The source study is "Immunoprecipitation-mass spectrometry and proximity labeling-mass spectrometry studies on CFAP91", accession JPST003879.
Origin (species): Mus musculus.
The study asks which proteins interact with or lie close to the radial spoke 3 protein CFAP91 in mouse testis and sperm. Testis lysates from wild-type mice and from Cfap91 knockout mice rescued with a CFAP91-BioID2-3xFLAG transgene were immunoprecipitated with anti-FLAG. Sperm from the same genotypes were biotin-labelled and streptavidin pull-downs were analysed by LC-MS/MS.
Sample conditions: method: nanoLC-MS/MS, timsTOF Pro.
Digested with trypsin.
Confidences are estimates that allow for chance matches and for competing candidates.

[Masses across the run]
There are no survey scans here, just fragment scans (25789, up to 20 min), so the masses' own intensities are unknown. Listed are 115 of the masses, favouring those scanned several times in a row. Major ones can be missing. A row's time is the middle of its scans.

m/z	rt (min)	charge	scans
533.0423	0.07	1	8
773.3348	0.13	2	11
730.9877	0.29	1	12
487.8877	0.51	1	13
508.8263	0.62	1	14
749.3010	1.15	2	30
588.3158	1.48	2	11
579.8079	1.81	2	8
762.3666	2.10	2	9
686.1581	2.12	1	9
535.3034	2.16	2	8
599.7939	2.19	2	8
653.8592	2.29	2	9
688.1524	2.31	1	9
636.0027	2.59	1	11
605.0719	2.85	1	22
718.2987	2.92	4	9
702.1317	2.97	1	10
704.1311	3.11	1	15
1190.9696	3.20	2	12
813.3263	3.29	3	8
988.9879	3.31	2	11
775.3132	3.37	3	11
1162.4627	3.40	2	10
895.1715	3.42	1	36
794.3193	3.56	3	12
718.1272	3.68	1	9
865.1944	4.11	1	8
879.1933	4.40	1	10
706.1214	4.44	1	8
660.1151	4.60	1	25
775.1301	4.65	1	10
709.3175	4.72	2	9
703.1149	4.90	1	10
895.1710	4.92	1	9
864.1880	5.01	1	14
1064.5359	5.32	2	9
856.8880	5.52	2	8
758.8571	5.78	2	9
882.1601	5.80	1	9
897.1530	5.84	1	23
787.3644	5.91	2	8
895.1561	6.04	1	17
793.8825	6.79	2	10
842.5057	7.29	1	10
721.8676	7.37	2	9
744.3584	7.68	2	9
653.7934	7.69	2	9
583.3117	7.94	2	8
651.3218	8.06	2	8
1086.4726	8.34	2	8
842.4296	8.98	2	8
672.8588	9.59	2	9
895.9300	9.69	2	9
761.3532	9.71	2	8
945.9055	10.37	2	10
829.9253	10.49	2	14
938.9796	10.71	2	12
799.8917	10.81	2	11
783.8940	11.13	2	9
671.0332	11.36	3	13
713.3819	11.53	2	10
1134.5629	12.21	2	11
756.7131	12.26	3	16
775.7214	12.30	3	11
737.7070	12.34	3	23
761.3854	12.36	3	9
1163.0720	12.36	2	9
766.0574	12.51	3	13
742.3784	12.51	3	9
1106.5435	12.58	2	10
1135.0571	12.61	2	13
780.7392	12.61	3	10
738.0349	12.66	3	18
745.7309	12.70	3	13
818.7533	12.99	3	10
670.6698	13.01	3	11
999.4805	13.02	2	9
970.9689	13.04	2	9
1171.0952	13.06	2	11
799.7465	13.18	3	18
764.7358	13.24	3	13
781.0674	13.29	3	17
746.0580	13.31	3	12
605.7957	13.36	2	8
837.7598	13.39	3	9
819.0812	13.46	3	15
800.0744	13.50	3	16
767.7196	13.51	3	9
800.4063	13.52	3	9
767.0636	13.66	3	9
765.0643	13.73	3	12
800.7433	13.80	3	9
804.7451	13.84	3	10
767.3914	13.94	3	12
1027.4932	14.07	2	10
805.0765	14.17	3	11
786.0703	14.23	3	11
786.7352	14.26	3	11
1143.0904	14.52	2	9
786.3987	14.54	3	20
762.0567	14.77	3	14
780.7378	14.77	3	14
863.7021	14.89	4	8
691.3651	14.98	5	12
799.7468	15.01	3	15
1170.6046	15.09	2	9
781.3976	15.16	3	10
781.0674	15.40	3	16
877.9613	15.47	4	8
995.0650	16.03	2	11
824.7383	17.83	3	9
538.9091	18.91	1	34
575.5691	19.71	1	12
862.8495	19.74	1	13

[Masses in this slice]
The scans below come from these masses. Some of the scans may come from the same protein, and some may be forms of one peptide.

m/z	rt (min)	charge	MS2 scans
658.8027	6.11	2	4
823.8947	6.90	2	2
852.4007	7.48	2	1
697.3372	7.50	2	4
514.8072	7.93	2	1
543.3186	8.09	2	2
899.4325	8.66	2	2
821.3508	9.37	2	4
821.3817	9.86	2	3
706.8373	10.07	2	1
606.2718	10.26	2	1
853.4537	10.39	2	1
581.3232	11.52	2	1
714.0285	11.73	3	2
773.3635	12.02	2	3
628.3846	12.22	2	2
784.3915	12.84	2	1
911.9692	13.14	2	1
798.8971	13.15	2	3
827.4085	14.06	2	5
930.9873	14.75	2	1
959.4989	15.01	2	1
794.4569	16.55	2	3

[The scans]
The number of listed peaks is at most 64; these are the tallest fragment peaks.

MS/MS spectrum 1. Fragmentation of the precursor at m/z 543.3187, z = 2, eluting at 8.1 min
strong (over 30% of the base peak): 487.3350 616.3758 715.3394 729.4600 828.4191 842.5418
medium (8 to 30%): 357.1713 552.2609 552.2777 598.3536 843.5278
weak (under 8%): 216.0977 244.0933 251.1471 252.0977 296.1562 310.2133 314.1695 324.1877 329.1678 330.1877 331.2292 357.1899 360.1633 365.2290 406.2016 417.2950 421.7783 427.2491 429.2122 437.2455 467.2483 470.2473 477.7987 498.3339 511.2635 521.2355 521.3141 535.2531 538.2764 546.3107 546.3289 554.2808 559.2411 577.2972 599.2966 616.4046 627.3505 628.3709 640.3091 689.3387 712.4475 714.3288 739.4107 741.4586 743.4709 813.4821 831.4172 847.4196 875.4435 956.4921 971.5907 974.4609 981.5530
ID: (+57.02)-GELLEAIKR [favoured] / GE(+57.02)LLEAIKR [outside chance]
Positional isomers that this scan does not fully resolve.
Fragment ions, assuming the first:
216.0977 → a_2+
244.0933 → b_2+
314.1695 → internal LEA
357.1713 → b_3+
365.2290 → y_6++
421.7783 → y_7++
487.3350 → y_4+
599.2966 → b_5+
616.3758 → y_5+
712.4475 → y_6-NH3+
729.4600 → y_6+
842.5418 → y_7+
971.5907 → y_8+

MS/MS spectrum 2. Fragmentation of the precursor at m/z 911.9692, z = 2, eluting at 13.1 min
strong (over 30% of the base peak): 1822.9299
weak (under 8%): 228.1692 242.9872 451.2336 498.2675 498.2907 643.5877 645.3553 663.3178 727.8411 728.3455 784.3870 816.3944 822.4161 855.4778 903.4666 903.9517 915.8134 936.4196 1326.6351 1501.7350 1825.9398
ID: (+57.02)-VVIEFNKDQLEEFR [uncertain]
Fragment ions:
228.1692 → a_2+
451.2336 → y_3+
498.2907 → b_4+
645.3553 → b_5+
663.3178 → y_10++
727.8411 → y_11++
784.3870 → y_12++
816.3944 → b_13-NH3++
903.4666 → precursor-NH3++
936.4196 → y_7+
1501.7350 → b_12+
1822.9299 → precursor+

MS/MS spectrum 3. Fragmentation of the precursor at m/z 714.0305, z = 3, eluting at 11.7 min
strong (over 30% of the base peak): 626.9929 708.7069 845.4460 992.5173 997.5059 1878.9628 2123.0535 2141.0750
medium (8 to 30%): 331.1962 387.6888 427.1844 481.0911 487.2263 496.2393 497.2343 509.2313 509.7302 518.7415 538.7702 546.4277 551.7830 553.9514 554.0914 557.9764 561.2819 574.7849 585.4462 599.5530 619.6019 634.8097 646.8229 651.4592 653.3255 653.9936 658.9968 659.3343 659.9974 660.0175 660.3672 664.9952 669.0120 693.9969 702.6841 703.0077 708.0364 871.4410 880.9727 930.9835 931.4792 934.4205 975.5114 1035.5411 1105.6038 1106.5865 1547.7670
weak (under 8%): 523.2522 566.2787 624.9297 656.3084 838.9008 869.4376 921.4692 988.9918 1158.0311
ID: FNGGGHINHTIFWTNLSPK [probable]
Fragment ions:
331.1962 → y_3+
509.2313 → b_10-H2O++
509.7302 → b_10-NH3++
566.2787 → b_11-NH3++
574.7849 → b_11++
626.9929 → y_17+++
708.0364 → precursor-H2O+++
845.4460 → y_7+
930.9835 → y_17-H2O++
931.4792 → y_17-NH3++
934.4205 → b_9+
975.5114 → y_8-NH3+
988.9918 → b_18-NH3++
992.5173 → y_8+
997.5059 → b_18++
1105.6038 → y_9+
1878.9628 → y_17+

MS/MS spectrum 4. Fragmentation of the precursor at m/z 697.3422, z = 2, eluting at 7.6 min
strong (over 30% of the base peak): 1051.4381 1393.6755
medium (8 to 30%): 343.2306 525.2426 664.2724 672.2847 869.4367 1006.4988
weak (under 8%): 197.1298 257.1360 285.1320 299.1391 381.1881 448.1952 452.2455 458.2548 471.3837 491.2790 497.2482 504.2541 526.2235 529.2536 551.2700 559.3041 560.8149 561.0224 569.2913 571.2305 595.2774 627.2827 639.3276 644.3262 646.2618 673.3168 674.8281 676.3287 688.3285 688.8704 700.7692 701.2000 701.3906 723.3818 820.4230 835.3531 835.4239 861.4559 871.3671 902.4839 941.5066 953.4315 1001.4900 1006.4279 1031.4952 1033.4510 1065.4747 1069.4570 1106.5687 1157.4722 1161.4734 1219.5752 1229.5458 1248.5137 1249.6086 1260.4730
ID: (+57.02)-SGSVHFYTDPVK [uncertain]
Fragment ions:
343.2306 → y_3+
381.1881 → internal GSVH
448.1952 → internal HFY
458.2548 → y_4+
525.2426 → b_5+
526.2235 → b_9++
559.3041 → y_5+
688.3285 → precursor-H2O++
869.4367 → y_7+
1006.4988 → y_8+
1051.4381 → b_9+
1229.5458 → b_11-H2O+
1249.6086 → y_11+

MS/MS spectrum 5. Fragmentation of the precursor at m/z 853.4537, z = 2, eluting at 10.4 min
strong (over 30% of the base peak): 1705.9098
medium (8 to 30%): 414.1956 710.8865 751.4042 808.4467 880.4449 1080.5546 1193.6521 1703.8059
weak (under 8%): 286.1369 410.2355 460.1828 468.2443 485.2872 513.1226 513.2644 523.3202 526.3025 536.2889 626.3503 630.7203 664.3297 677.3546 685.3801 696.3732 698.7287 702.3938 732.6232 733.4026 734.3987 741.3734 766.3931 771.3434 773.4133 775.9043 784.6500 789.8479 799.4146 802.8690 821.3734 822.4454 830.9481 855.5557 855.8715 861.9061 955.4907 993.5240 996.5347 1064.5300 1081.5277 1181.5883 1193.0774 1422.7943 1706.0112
ID: (+57.02)-VEQVLSLEPQHELK [favoured] / VE(+57.02)QVLSLEPQHELK [outside chance]
Positional isomers that this scan does not fully resolve.
Fragment ions, assuming the first:
286.1369 → b_2+
414.1956 → b_3+
468.2443 → internal LEPQ
513.2644 → b_4+
526.3025 → y_4+
626.3503 → b_5+
710.8865 → y_12++
733.4026 → y_6-H2O+
751.4042 → y_6+
766.3931 → y_13-H2O++
808.4467 → b_7-H2O+
880.4449 → y_7+
955.4907 → b_8+
993.5240 → y_8+
1080.5546 → y_9+
1193.6521 → y_10+

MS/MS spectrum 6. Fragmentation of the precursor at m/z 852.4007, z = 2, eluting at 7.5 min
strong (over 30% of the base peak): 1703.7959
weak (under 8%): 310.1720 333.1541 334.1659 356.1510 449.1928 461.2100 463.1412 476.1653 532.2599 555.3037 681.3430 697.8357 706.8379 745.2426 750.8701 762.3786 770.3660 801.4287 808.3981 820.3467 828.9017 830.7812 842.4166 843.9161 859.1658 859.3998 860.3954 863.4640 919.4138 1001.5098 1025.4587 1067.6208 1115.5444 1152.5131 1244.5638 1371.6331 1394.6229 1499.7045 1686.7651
ID: (+57.02)-FQQAGYRDEIEYK [uncertain]
Fragment ions:
310.1720 → y_2+
333.1541 → b_2+
461.2100 → b_3+
532.2599 → b_4+
681.3430 → y_5+
1115.5444 → y_8+
1152.5131 → b_9+
1371.6331 → y_11+
1394.6229 → b_11+
1499.7045 → y_12+
1703.7959 → precursor+

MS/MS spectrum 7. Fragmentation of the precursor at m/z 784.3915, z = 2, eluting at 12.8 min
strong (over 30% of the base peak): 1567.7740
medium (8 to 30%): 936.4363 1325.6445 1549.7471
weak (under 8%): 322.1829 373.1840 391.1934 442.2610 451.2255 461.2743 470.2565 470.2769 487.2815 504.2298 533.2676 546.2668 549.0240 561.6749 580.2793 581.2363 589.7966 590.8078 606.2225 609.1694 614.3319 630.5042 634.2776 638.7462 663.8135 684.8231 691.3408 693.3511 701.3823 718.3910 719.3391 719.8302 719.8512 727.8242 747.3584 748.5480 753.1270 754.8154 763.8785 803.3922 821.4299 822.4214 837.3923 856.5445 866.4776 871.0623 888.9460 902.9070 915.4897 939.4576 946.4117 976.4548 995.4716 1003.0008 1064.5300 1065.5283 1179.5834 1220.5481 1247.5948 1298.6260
ID: IEFNKDQLEEFR [secure]
Fragment ions:
322.1829 → y_2+
451.2255 → y_3+
580.2793 → y_4+
589.7966 → y_9++
614.3319 → b_5-H2O+
693.3511 → y_5+
719.3391 → y_11-NH3++
747.3584 → b_6+
803.3922 → y_6-H2O+
821.4299 → y_6+
936.4363 → y_7+
1064.5300 → y_8+
1065.5283 → y_8+ iso1
1325.6445 → y_10+
1567.7740 → precursor+

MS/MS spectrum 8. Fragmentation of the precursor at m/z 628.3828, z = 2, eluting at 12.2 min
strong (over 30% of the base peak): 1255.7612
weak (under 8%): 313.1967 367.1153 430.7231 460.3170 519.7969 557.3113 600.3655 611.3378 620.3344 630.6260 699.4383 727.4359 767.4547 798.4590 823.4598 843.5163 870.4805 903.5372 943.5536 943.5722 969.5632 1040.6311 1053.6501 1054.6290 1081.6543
ID: (+57.02)-VRPFAVAAVLR [outside chance]
Fragment ions:
313.1967 → b_2+
557.3113 → b_4+
611.3378 → b_5-NH3+
699.4383 → y_7+
727.4359 → b_6+
798.4590 → b_7+
943.5722 → y_9+
1053.6501 → a_10+
1081.6543 → b_10+
1255.7612 → precursor+

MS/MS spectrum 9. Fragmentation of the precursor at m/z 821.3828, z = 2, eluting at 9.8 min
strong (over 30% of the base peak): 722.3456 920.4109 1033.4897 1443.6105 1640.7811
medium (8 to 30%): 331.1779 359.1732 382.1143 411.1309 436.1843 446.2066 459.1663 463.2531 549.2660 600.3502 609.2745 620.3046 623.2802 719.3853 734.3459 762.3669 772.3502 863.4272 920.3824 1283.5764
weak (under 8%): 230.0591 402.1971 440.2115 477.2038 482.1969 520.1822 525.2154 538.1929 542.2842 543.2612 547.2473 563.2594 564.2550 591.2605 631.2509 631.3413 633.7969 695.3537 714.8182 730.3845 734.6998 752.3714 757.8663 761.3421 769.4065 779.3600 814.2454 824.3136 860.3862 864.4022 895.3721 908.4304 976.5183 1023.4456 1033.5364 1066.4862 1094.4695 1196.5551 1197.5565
ID: VVC(+57.02)SYLGENALC(+57.02)EK [secure]
Fragment ions:
331.1779 → a_3+
359.1732 → b_3+
411.1309 → internal C(+57.02)SY
436.1843 → y_3+
446.2066 → b_4+
549.2660 → y_4+
591.2605 → b_5-H2O+
609.2745 → b_5+
620.3046 → y_5+
722.3456 → b_6+
734.3459 → y_6+
908.4304 → b_8+
920.4109 → y_8+
1033.4897 → y_9+
1196.5551 → y_10+
1197.5565 → y_10+ iso1
1283.5764 → y_11+
1443.6105 → y_12+

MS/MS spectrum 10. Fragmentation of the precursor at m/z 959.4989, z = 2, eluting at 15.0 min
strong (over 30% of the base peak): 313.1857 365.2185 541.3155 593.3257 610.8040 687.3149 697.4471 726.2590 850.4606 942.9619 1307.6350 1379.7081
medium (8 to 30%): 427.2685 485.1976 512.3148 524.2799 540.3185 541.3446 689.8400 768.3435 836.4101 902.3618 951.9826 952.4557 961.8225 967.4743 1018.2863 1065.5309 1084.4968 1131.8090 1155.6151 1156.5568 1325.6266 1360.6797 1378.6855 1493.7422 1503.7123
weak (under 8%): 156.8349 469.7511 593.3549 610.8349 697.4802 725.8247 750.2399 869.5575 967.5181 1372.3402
ID: (+57.02)-LAALNPESNTSGLDIFAK [uncertain]
Fragment ions:
313.1857 → b_3+
365.2185 → y_3+
512.3148 → a_5+
524.2799 → y_10-H2O++
540.3185 → b_5+
593.3257 → y_5+
689.8400 → y_13++
836.4101 → b_8-NH3+
850.4606 → y_8+
967.4743 → b_9+
1065.5309 → y_10+
1307.6350 → b_13-H2O+
1360.6797 → y_13-H2O+
1378.6855 → y_13+

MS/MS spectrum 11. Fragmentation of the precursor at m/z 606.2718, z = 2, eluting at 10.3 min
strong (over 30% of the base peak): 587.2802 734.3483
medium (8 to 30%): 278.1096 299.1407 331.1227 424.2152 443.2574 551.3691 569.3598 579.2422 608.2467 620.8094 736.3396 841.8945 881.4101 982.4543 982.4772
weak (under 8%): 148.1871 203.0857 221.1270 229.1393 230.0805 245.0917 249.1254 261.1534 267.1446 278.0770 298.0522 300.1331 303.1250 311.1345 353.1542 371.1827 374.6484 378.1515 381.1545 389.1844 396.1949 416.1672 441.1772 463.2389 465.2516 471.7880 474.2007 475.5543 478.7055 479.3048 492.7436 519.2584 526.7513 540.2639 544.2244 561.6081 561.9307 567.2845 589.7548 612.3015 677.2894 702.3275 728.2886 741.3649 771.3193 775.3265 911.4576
ID: DNTFFYYNK [secure]
Fragment ions:
230.0805 → b_2+
261.1534 → y_2+
278.1096 → internal YN
303.1250 → a_3+
331.1227 → b_3+
424.2152 → y_3+
441.1772 → internal YYN
474.2007 → internal FYY
587.2802 → y_4+
608.2467 → b_5-NH3+
734.3483 → y_5+
881.4101 → y_6+
982.4772 → y_7+

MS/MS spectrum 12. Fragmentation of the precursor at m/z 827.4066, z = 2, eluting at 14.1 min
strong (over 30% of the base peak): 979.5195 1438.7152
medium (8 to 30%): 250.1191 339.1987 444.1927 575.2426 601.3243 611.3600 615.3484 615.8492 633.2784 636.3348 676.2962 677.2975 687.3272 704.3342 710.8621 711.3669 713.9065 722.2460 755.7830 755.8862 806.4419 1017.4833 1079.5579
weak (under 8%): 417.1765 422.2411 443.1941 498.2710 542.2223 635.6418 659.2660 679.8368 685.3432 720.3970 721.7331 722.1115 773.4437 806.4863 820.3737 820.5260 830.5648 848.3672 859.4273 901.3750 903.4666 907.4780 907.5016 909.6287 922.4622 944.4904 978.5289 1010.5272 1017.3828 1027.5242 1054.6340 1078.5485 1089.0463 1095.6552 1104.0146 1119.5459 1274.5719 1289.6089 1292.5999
ID: (+57.02)-SAPDFTATAVVDGAFK [favoured]
Fragment ions:
422.2411 → y_4+
575.2426 → b_5+
636.3348 → y_6+
676.2962 → b_6+
710.8621 → y_14-H2O++
711.3669 → y_14-H2O++ iso1
806.4419 → y_8+
848.3672 → b_8+
907.4780 → y_9+
978.5289 → y_10+
1079.5579 → y_11+
1289.6089 → b_13+
1438.7152 → y_14+

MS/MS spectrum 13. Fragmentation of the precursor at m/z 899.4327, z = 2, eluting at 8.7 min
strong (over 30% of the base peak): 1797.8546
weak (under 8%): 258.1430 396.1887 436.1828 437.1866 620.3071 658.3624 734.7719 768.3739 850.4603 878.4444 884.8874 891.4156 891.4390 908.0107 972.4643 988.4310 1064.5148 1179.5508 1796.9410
Relative to scan 9, the neutral mass is about 156.10 Da heavier. Recurring here: that scan's y_3+ and y_5+. Moved by the same mass: scan 9's b_6+ to 878.4444 (b_7+ here), b_8+ to 1064.5148 (b_9+ here).
ID: RVVC(+57.02)SYLGENALC(+57.02)EK [probable]
Fragment ions:
258.1430 → y_2-H2O+
436.1828 → y_3+
620.3071 → y_5+
850.4603 → a_7+
878.4444 → b_7+
1064.5148 → b_9+
1179.5508 → y_10-NH3+
1797.8546 → precursor+

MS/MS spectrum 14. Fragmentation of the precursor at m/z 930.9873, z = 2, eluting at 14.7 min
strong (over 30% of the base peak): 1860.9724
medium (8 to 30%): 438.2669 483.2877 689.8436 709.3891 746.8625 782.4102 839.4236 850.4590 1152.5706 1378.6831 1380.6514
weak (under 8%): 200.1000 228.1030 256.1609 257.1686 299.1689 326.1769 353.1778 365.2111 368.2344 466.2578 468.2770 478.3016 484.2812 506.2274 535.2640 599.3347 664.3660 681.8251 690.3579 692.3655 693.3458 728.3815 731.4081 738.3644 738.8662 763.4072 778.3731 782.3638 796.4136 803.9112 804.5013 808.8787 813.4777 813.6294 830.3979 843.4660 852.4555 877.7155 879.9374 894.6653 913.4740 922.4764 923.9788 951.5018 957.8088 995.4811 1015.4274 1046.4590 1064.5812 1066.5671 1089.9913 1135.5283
ID: LAALNPESNTSGLDIFAK [secure]
Fragment ions:
256.1609 → b_3+
299.1689 → internal ALN
365.2111 → y_3+
466.2578 → b_5-NH3+
478.3016 → y_4+
483.2877 → b_5+
689.8436 → y_13++
692.3655 → b_7-NH3+
709.3891 → b_7+
738.3644 → y_14-NH3++
738.8662 → y_14-NH3++ iso1
746.8625 → y_14++
796.4136 → b_8+
830.3979 → y_16-NH3++
850.4590 → y_8+
922.4764 → precursor-NH3++
951.5018 → y_9+
1152.5706 → y_11+
1378.6831 → y_13+

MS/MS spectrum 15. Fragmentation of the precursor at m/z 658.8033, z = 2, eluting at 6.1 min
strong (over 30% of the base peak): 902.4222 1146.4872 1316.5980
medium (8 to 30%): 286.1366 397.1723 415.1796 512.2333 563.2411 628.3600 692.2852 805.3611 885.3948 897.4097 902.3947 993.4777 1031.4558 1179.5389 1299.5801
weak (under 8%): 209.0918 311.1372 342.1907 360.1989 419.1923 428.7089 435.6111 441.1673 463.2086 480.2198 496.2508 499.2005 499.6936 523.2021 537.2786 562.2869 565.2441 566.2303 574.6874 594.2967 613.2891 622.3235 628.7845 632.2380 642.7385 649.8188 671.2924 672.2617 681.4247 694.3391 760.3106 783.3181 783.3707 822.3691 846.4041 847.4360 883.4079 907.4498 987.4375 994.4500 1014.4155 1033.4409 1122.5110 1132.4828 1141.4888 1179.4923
ID: (+57.02)-IDEPLEGSEDR [probable]
Fragment ions:
286.1366 → b_2+
397.1723 → b_3-H2O+
415.1796 → b_3+
419.1923 → y_3+
512.2333 → b_4+
563.2411 → y_5+
565.2441 → y_10-NH3++
692.2852 → y_6+
805.3611 → y_7+
885.3948 → y_8-NH3+
902.4222 → y_8+
1031.4558 → y_9+
1146.4872 → y_10+
1316.5980 → precursor+

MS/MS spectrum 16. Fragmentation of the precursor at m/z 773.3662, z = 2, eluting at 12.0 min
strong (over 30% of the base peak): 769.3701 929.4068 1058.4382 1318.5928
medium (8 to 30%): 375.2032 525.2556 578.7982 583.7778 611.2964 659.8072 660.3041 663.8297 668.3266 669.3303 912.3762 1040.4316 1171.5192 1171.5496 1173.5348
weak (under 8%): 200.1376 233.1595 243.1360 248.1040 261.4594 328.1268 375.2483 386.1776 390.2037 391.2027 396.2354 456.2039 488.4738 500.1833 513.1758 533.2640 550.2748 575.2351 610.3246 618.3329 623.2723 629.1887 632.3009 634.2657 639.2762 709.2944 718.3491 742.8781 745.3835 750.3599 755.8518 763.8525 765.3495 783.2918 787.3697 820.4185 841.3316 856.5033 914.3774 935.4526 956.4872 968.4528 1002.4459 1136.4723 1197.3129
ID: NIFIEC(+57.02)TGTDFTK [secure]
Fragment ions:
200.1376 → a_2+
375.2032 → b_3+
390.2037 → internal FIE
456.2039 → y_8-H2O++
611.2964 → y_5+
659.8072 → y_11++
660.3041 → y_11++ iso1
668.3266 → y_6+
769.3701 → y_7+
912.3762 → y_8-NH3+
929.4068 → y_8+
1040.4316 → y_9-H2O+
1058.4382 → y_9+
1171.5192 → y_10+
1318.5928 → y_11+

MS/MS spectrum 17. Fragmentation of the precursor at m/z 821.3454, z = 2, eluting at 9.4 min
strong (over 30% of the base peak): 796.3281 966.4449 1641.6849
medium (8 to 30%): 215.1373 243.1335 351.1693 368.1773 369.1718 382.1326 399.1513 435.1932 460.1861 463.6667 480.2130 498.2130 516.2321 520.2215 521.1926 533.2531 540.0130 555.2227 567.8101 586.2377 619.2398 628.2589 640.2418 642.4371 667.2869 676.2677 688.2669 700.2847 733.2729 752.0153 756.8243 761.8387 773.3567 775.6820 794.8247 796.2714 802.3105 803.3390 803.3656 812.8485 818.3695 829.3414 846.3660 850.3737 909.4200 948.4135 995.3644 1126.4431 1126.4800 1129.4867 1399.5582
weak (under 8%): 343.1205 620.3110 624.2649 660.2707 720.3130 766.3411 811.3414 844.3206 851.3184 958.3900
ID: ELGSEC(+57.02)GIEFDEEK [secure]
Fragment ions:
215.1373 → a_2+
243.1335 → b_2+
369.1718 → b_4-H2O+
460.1861 → internal EC(+57.02)GI
498.2130 → b_5-H2O+
516.2321 → b_5+
520.2215 → y_4+
555.2227 → y_9-NH3++
628.2589 → y_10++
667.2869 → y_5+
676.2677 → b_6+
700.2847 → y_12++
733.2729 → b_7+
756.8243 → y_13++
796.3281 → y_6+
812.8485 → precursor-NH3++
818.3695 → a_8+
846.3660 → b_8+
909.4200 → y_7+
948.4135 → y_8-H2O+
966.4449 → y_8+
1126.4800 → y_9+
1399.5582 → y_12+
1641.6849 → precursor+

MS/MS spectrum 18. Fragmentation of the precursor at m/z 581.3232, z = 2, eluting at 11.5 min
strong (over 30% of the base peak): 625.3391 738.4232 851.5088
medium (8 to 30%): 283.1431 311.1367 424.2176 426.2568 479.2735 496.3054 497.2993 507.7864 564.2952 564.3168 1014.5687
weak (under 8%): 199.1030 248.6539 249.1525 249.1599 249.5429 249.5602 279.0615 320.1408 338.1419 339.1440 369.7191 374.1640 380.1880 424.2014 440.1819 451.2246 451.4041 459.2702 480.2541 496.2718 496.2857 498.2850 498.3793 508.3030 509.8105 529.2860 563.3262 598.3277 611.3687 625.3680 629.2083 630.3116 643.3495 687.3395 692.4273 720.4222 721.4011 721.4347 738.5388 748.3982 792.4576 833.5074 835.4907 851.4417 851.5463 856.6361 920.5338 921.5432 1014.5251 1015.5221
ID: FYLLEHAIR [secure]
Fragment ions:
248.6539 → y_4++
283.1431 → a_2+
311.1367 → b_2+
338.1419 → internal EHA
369.7191 → y_6++
424.2176 → b_3+
426.2568 → y_7++
451.2246 → internal LEHA
479.2735 → y_4-NH3+
496.3054 → y_4+
507.7864 → y_8++
625.3391 → y_5+
720.4222 → y_6-H2O+
721.4011 → y_6-NH3+
738.4232 → y_6+
833.5074 → y_7-H2O+
851.5088 → y_7+
1014.5687 → y_8+

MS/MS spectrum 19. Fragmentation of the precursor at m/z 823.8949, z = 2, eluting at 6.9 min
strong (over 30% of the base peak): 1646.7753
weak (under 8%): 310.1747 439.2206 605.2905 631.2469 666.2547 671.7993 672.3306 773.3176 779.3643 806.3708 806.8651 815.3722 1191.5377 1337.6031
ID: FQQAGYRDEIEYK [uncertain]
Fragment ions:
310.1747 → y_2+
439.2206 → y_3+
815.3722 → precursor-NH3++
1191.5377 → b_10-NH3+
1337.6031 → b_11+
1646.7753 → precursor+

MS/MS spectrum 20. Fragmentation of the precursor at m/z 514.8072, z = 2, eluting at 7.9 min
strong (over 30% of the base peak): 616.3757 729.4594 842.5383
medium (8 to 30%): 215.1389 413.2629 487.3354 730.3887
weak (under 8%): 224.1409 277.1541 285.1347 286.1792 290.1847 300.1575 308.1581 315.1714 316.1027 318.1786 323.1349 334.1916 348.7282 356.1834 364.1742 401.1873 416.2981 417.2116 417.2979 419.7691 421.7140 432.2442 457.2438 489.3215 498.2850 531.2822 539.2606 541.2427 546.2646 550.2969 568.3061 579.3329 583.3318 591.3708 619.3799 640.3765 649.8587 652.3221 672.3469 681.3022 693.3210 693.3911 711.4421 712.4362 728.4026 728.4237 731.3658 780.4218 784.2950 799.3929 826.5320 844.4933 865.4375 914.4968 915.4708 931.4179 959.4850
ID: GELLEAIKR [secure]
Fragment ions:
300.1575 → b_3+
413.2629 → y_7-NH3++
416.2981 → y_3+
487.3354 → y_4+
616.3757 → y_5+
711.4421 → y_6-H2O+
712.4362 → y_6-NH3+
729.4594 → y_6+
842.5383 → y_7+

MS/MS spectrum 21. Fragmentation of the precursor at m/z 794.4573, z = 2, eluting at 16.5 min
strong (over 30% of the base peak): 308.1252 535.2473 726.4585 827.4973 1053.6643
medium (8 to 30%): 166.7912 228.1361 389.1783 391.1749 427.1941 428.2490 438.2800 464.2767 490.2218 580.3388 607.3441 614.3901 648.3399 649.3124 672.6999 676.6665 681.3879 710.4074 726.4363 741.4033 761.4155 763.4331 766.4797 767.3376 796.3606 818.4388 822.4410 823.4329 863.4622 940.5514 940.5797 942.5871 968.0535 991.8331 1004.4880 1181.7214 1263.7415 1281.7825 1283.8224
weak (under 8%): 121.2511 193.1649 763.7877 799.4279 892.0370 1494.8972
ID: (+57.02)-YSVQLLTPANLLAK [uncertain]
Fragment ions:
308.1252 → b_2+
389.1783 → b_3-H2O+
428.2490 → internal SVQL
535.2473 → b_4+
648.3399 → b_5+
726.4585 → y_7+
761.4155 → b_6+
827.4973 → y_8+
940.5797 → y_9+
1053.6643 → y_10+
1181.7214 → y_11+

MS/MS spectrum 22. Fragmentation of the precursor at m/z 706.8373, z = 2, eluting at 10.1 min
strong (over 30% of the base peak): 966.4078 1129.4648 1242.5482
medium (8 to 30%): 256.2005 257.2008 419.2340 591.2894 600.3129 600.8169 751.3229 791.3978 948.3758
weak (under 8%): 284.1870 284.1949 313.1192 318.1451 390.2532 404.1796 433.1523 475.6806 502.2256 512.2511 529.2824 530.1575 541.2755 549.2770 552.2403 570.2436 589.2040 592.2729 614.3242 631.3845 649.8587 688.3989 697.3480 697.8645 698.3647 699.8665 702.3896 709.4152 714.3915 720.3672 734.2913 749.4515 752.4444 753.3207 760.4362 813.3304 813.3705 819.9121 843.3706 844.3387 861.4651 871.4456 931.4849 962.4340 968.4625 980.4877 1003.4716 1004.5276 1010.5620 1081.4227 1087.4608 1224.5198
ID: (+57.02)-ILYSQC(+57.02)GDLMR [probable]
Fragment ions:
256.2005 → a_2+
284.1949 → b_2+
419.2340 → y_3+
591.2894 → y_5+
734.2913 → y_6-NH3+
751.3229 → y_6+
966.4078 → y_8+
1129.4648 → y_9+
1224.5198 → y_10-H2O+
1242.5482 → y_10+

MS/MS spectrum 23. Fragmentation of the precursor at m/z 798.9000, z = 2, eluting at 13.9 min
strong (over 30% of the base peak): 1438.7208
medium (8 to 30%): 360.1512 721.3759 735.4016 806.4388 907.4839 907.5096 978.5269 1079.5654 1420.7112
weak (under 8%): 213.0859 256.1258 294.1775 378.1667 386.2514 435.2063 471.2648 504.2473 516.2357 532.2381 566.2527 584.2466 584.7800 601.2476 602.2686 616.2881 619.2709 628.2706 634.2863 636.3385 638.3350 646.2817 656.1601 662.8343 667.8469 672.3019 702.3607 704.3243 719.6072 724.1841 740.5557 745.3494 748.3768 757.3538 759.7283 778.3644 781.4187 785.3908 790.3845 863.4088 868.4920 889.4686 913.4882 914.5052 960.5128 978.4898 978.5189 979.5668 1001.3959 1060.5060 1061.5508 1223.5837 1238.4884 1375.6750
ID: SAPDFTATAVVDGAFK [secure]
Fragment ions:
213.0859 → internal PD
256.1258 → b_3+
294.1775 → y_2+
532.2381 → internal PDFTA
619.2709 → b_6+
636.3385 → y_6+
662.8343 → y_13-NH3++
672.3019 → b_7-H2O+
735.4016 → y_7+
790.3845 → precursor-NH3++
806.4388 → y_8+
889.4686 → y_9-H2O+
907.4839 → y_9+
960.5128 → y_10-H2O+
978.5269 → y_10+
1061.5508 → y_11-H2O+
1079.5654 → y_11+
1420.7112 → y_14-H2O+
1438.7208 → y_14+

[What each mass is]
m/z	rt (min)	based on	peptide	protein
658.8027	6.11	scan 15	(+57.02)-IDEPLEGSEDR	Hnrnpk
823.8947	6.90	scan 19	FQQAGYRDEIEYK (uncertain)	Meig1, if the peptide is right
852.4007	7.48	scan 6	(+57.02)-FQQAGYRDEIEYK (only a guess)	Meig1, if the peptide is right
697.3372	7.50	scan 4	(+57.02)-SGSVHFYTDPVK (only a guess)	Oxct2a (or a close relative), if the peptide is right
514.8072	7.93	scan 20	GELLEAIKR	Sod2
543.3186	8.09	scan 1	(+57.02)-GELLEAIKR (uncertain)	Sod2, if the peptide is right
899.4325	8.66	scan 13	RVVC(+57.02)SYLGENALC(+57.02)EK	Oxct2a (or a close relative)
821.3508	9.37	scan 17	ELGSEC(+57.02)GIEFDEEK	Ddost
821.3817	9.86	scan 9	VVC(+57.02)SYLGENALC(+57.02)EK	Oxct2a (or a close relative)
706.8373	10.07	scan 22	(+57.02)-ILYSQC(+57.02)GDLMR	Myl6b
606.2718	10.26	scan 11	DNTFFYYNK	Meig1
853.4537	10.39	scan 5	(+57.02)-VEQVLSLEPQHELK (uncertain)	Vapb, if the peptide is right
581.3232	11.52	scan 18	FYLLEHAIR	Oxct2a (or a close relative)
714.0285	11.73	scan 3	FNGGGHINHTIFWTNLSPK	Sod2
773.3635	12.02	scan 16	NIFIEC(+57.02)TGTDFTK	Farsb
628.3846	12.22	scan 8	(+57.02)-VRPFAVAAVLR (only a guess)	Farsb, if the peptide is right
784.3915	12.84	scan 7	IEFNKDQLEEFR	Myl6b
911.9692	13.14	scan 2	(+57.02)-VVIEFNKDQLEEFR (only a guess)	Myl6b, if the peptide is right
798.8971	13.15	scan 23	SAPDFTATAVVDGAFK	Prdx2
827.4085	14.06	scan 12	(+57.02)-SAPDFTATAVVDGAFK (uncertain)	Prdx2, if the peptide is right
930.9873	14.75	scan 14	LAALNPESNTSGLDIFAK	Clic1
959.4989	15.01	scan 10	(+57.02)-LAALNPESNTSGLDIFAK (only a guess)	Clic1, if the peptide is right
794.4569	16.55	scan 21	(+57.02)-YSVQLLTPANLLAK (only a guess)	Ruvbl1, if the peptide is right

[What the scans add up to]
- Scans 3 and 20: 2 peptides of Superoxide dismutase [Mn], mitochondrial (Sod2, P09671). These scans cover residues 90-108 and 115-123 of its 222 residues. Scan 1 may belong here too.
- Scans 7 and 22: 2 peptides of Myosin light chain 6B (Myl6b, Q8CI43). These scans cover residues 58-69 and 83-93 of its 207 residues. Scan 2 may belong here too.
- Scans 9, 13 and 18: 3 peptides of Succinyl-CoA:3-ketoacid coenzyme A transferase 2A, mitochondrial (Oxct2a, Q9JJN4). These scans cover residues 110-124 and 196-204 of its 520 residues. Each could also come from a close relative. Scan 4 may belong here too.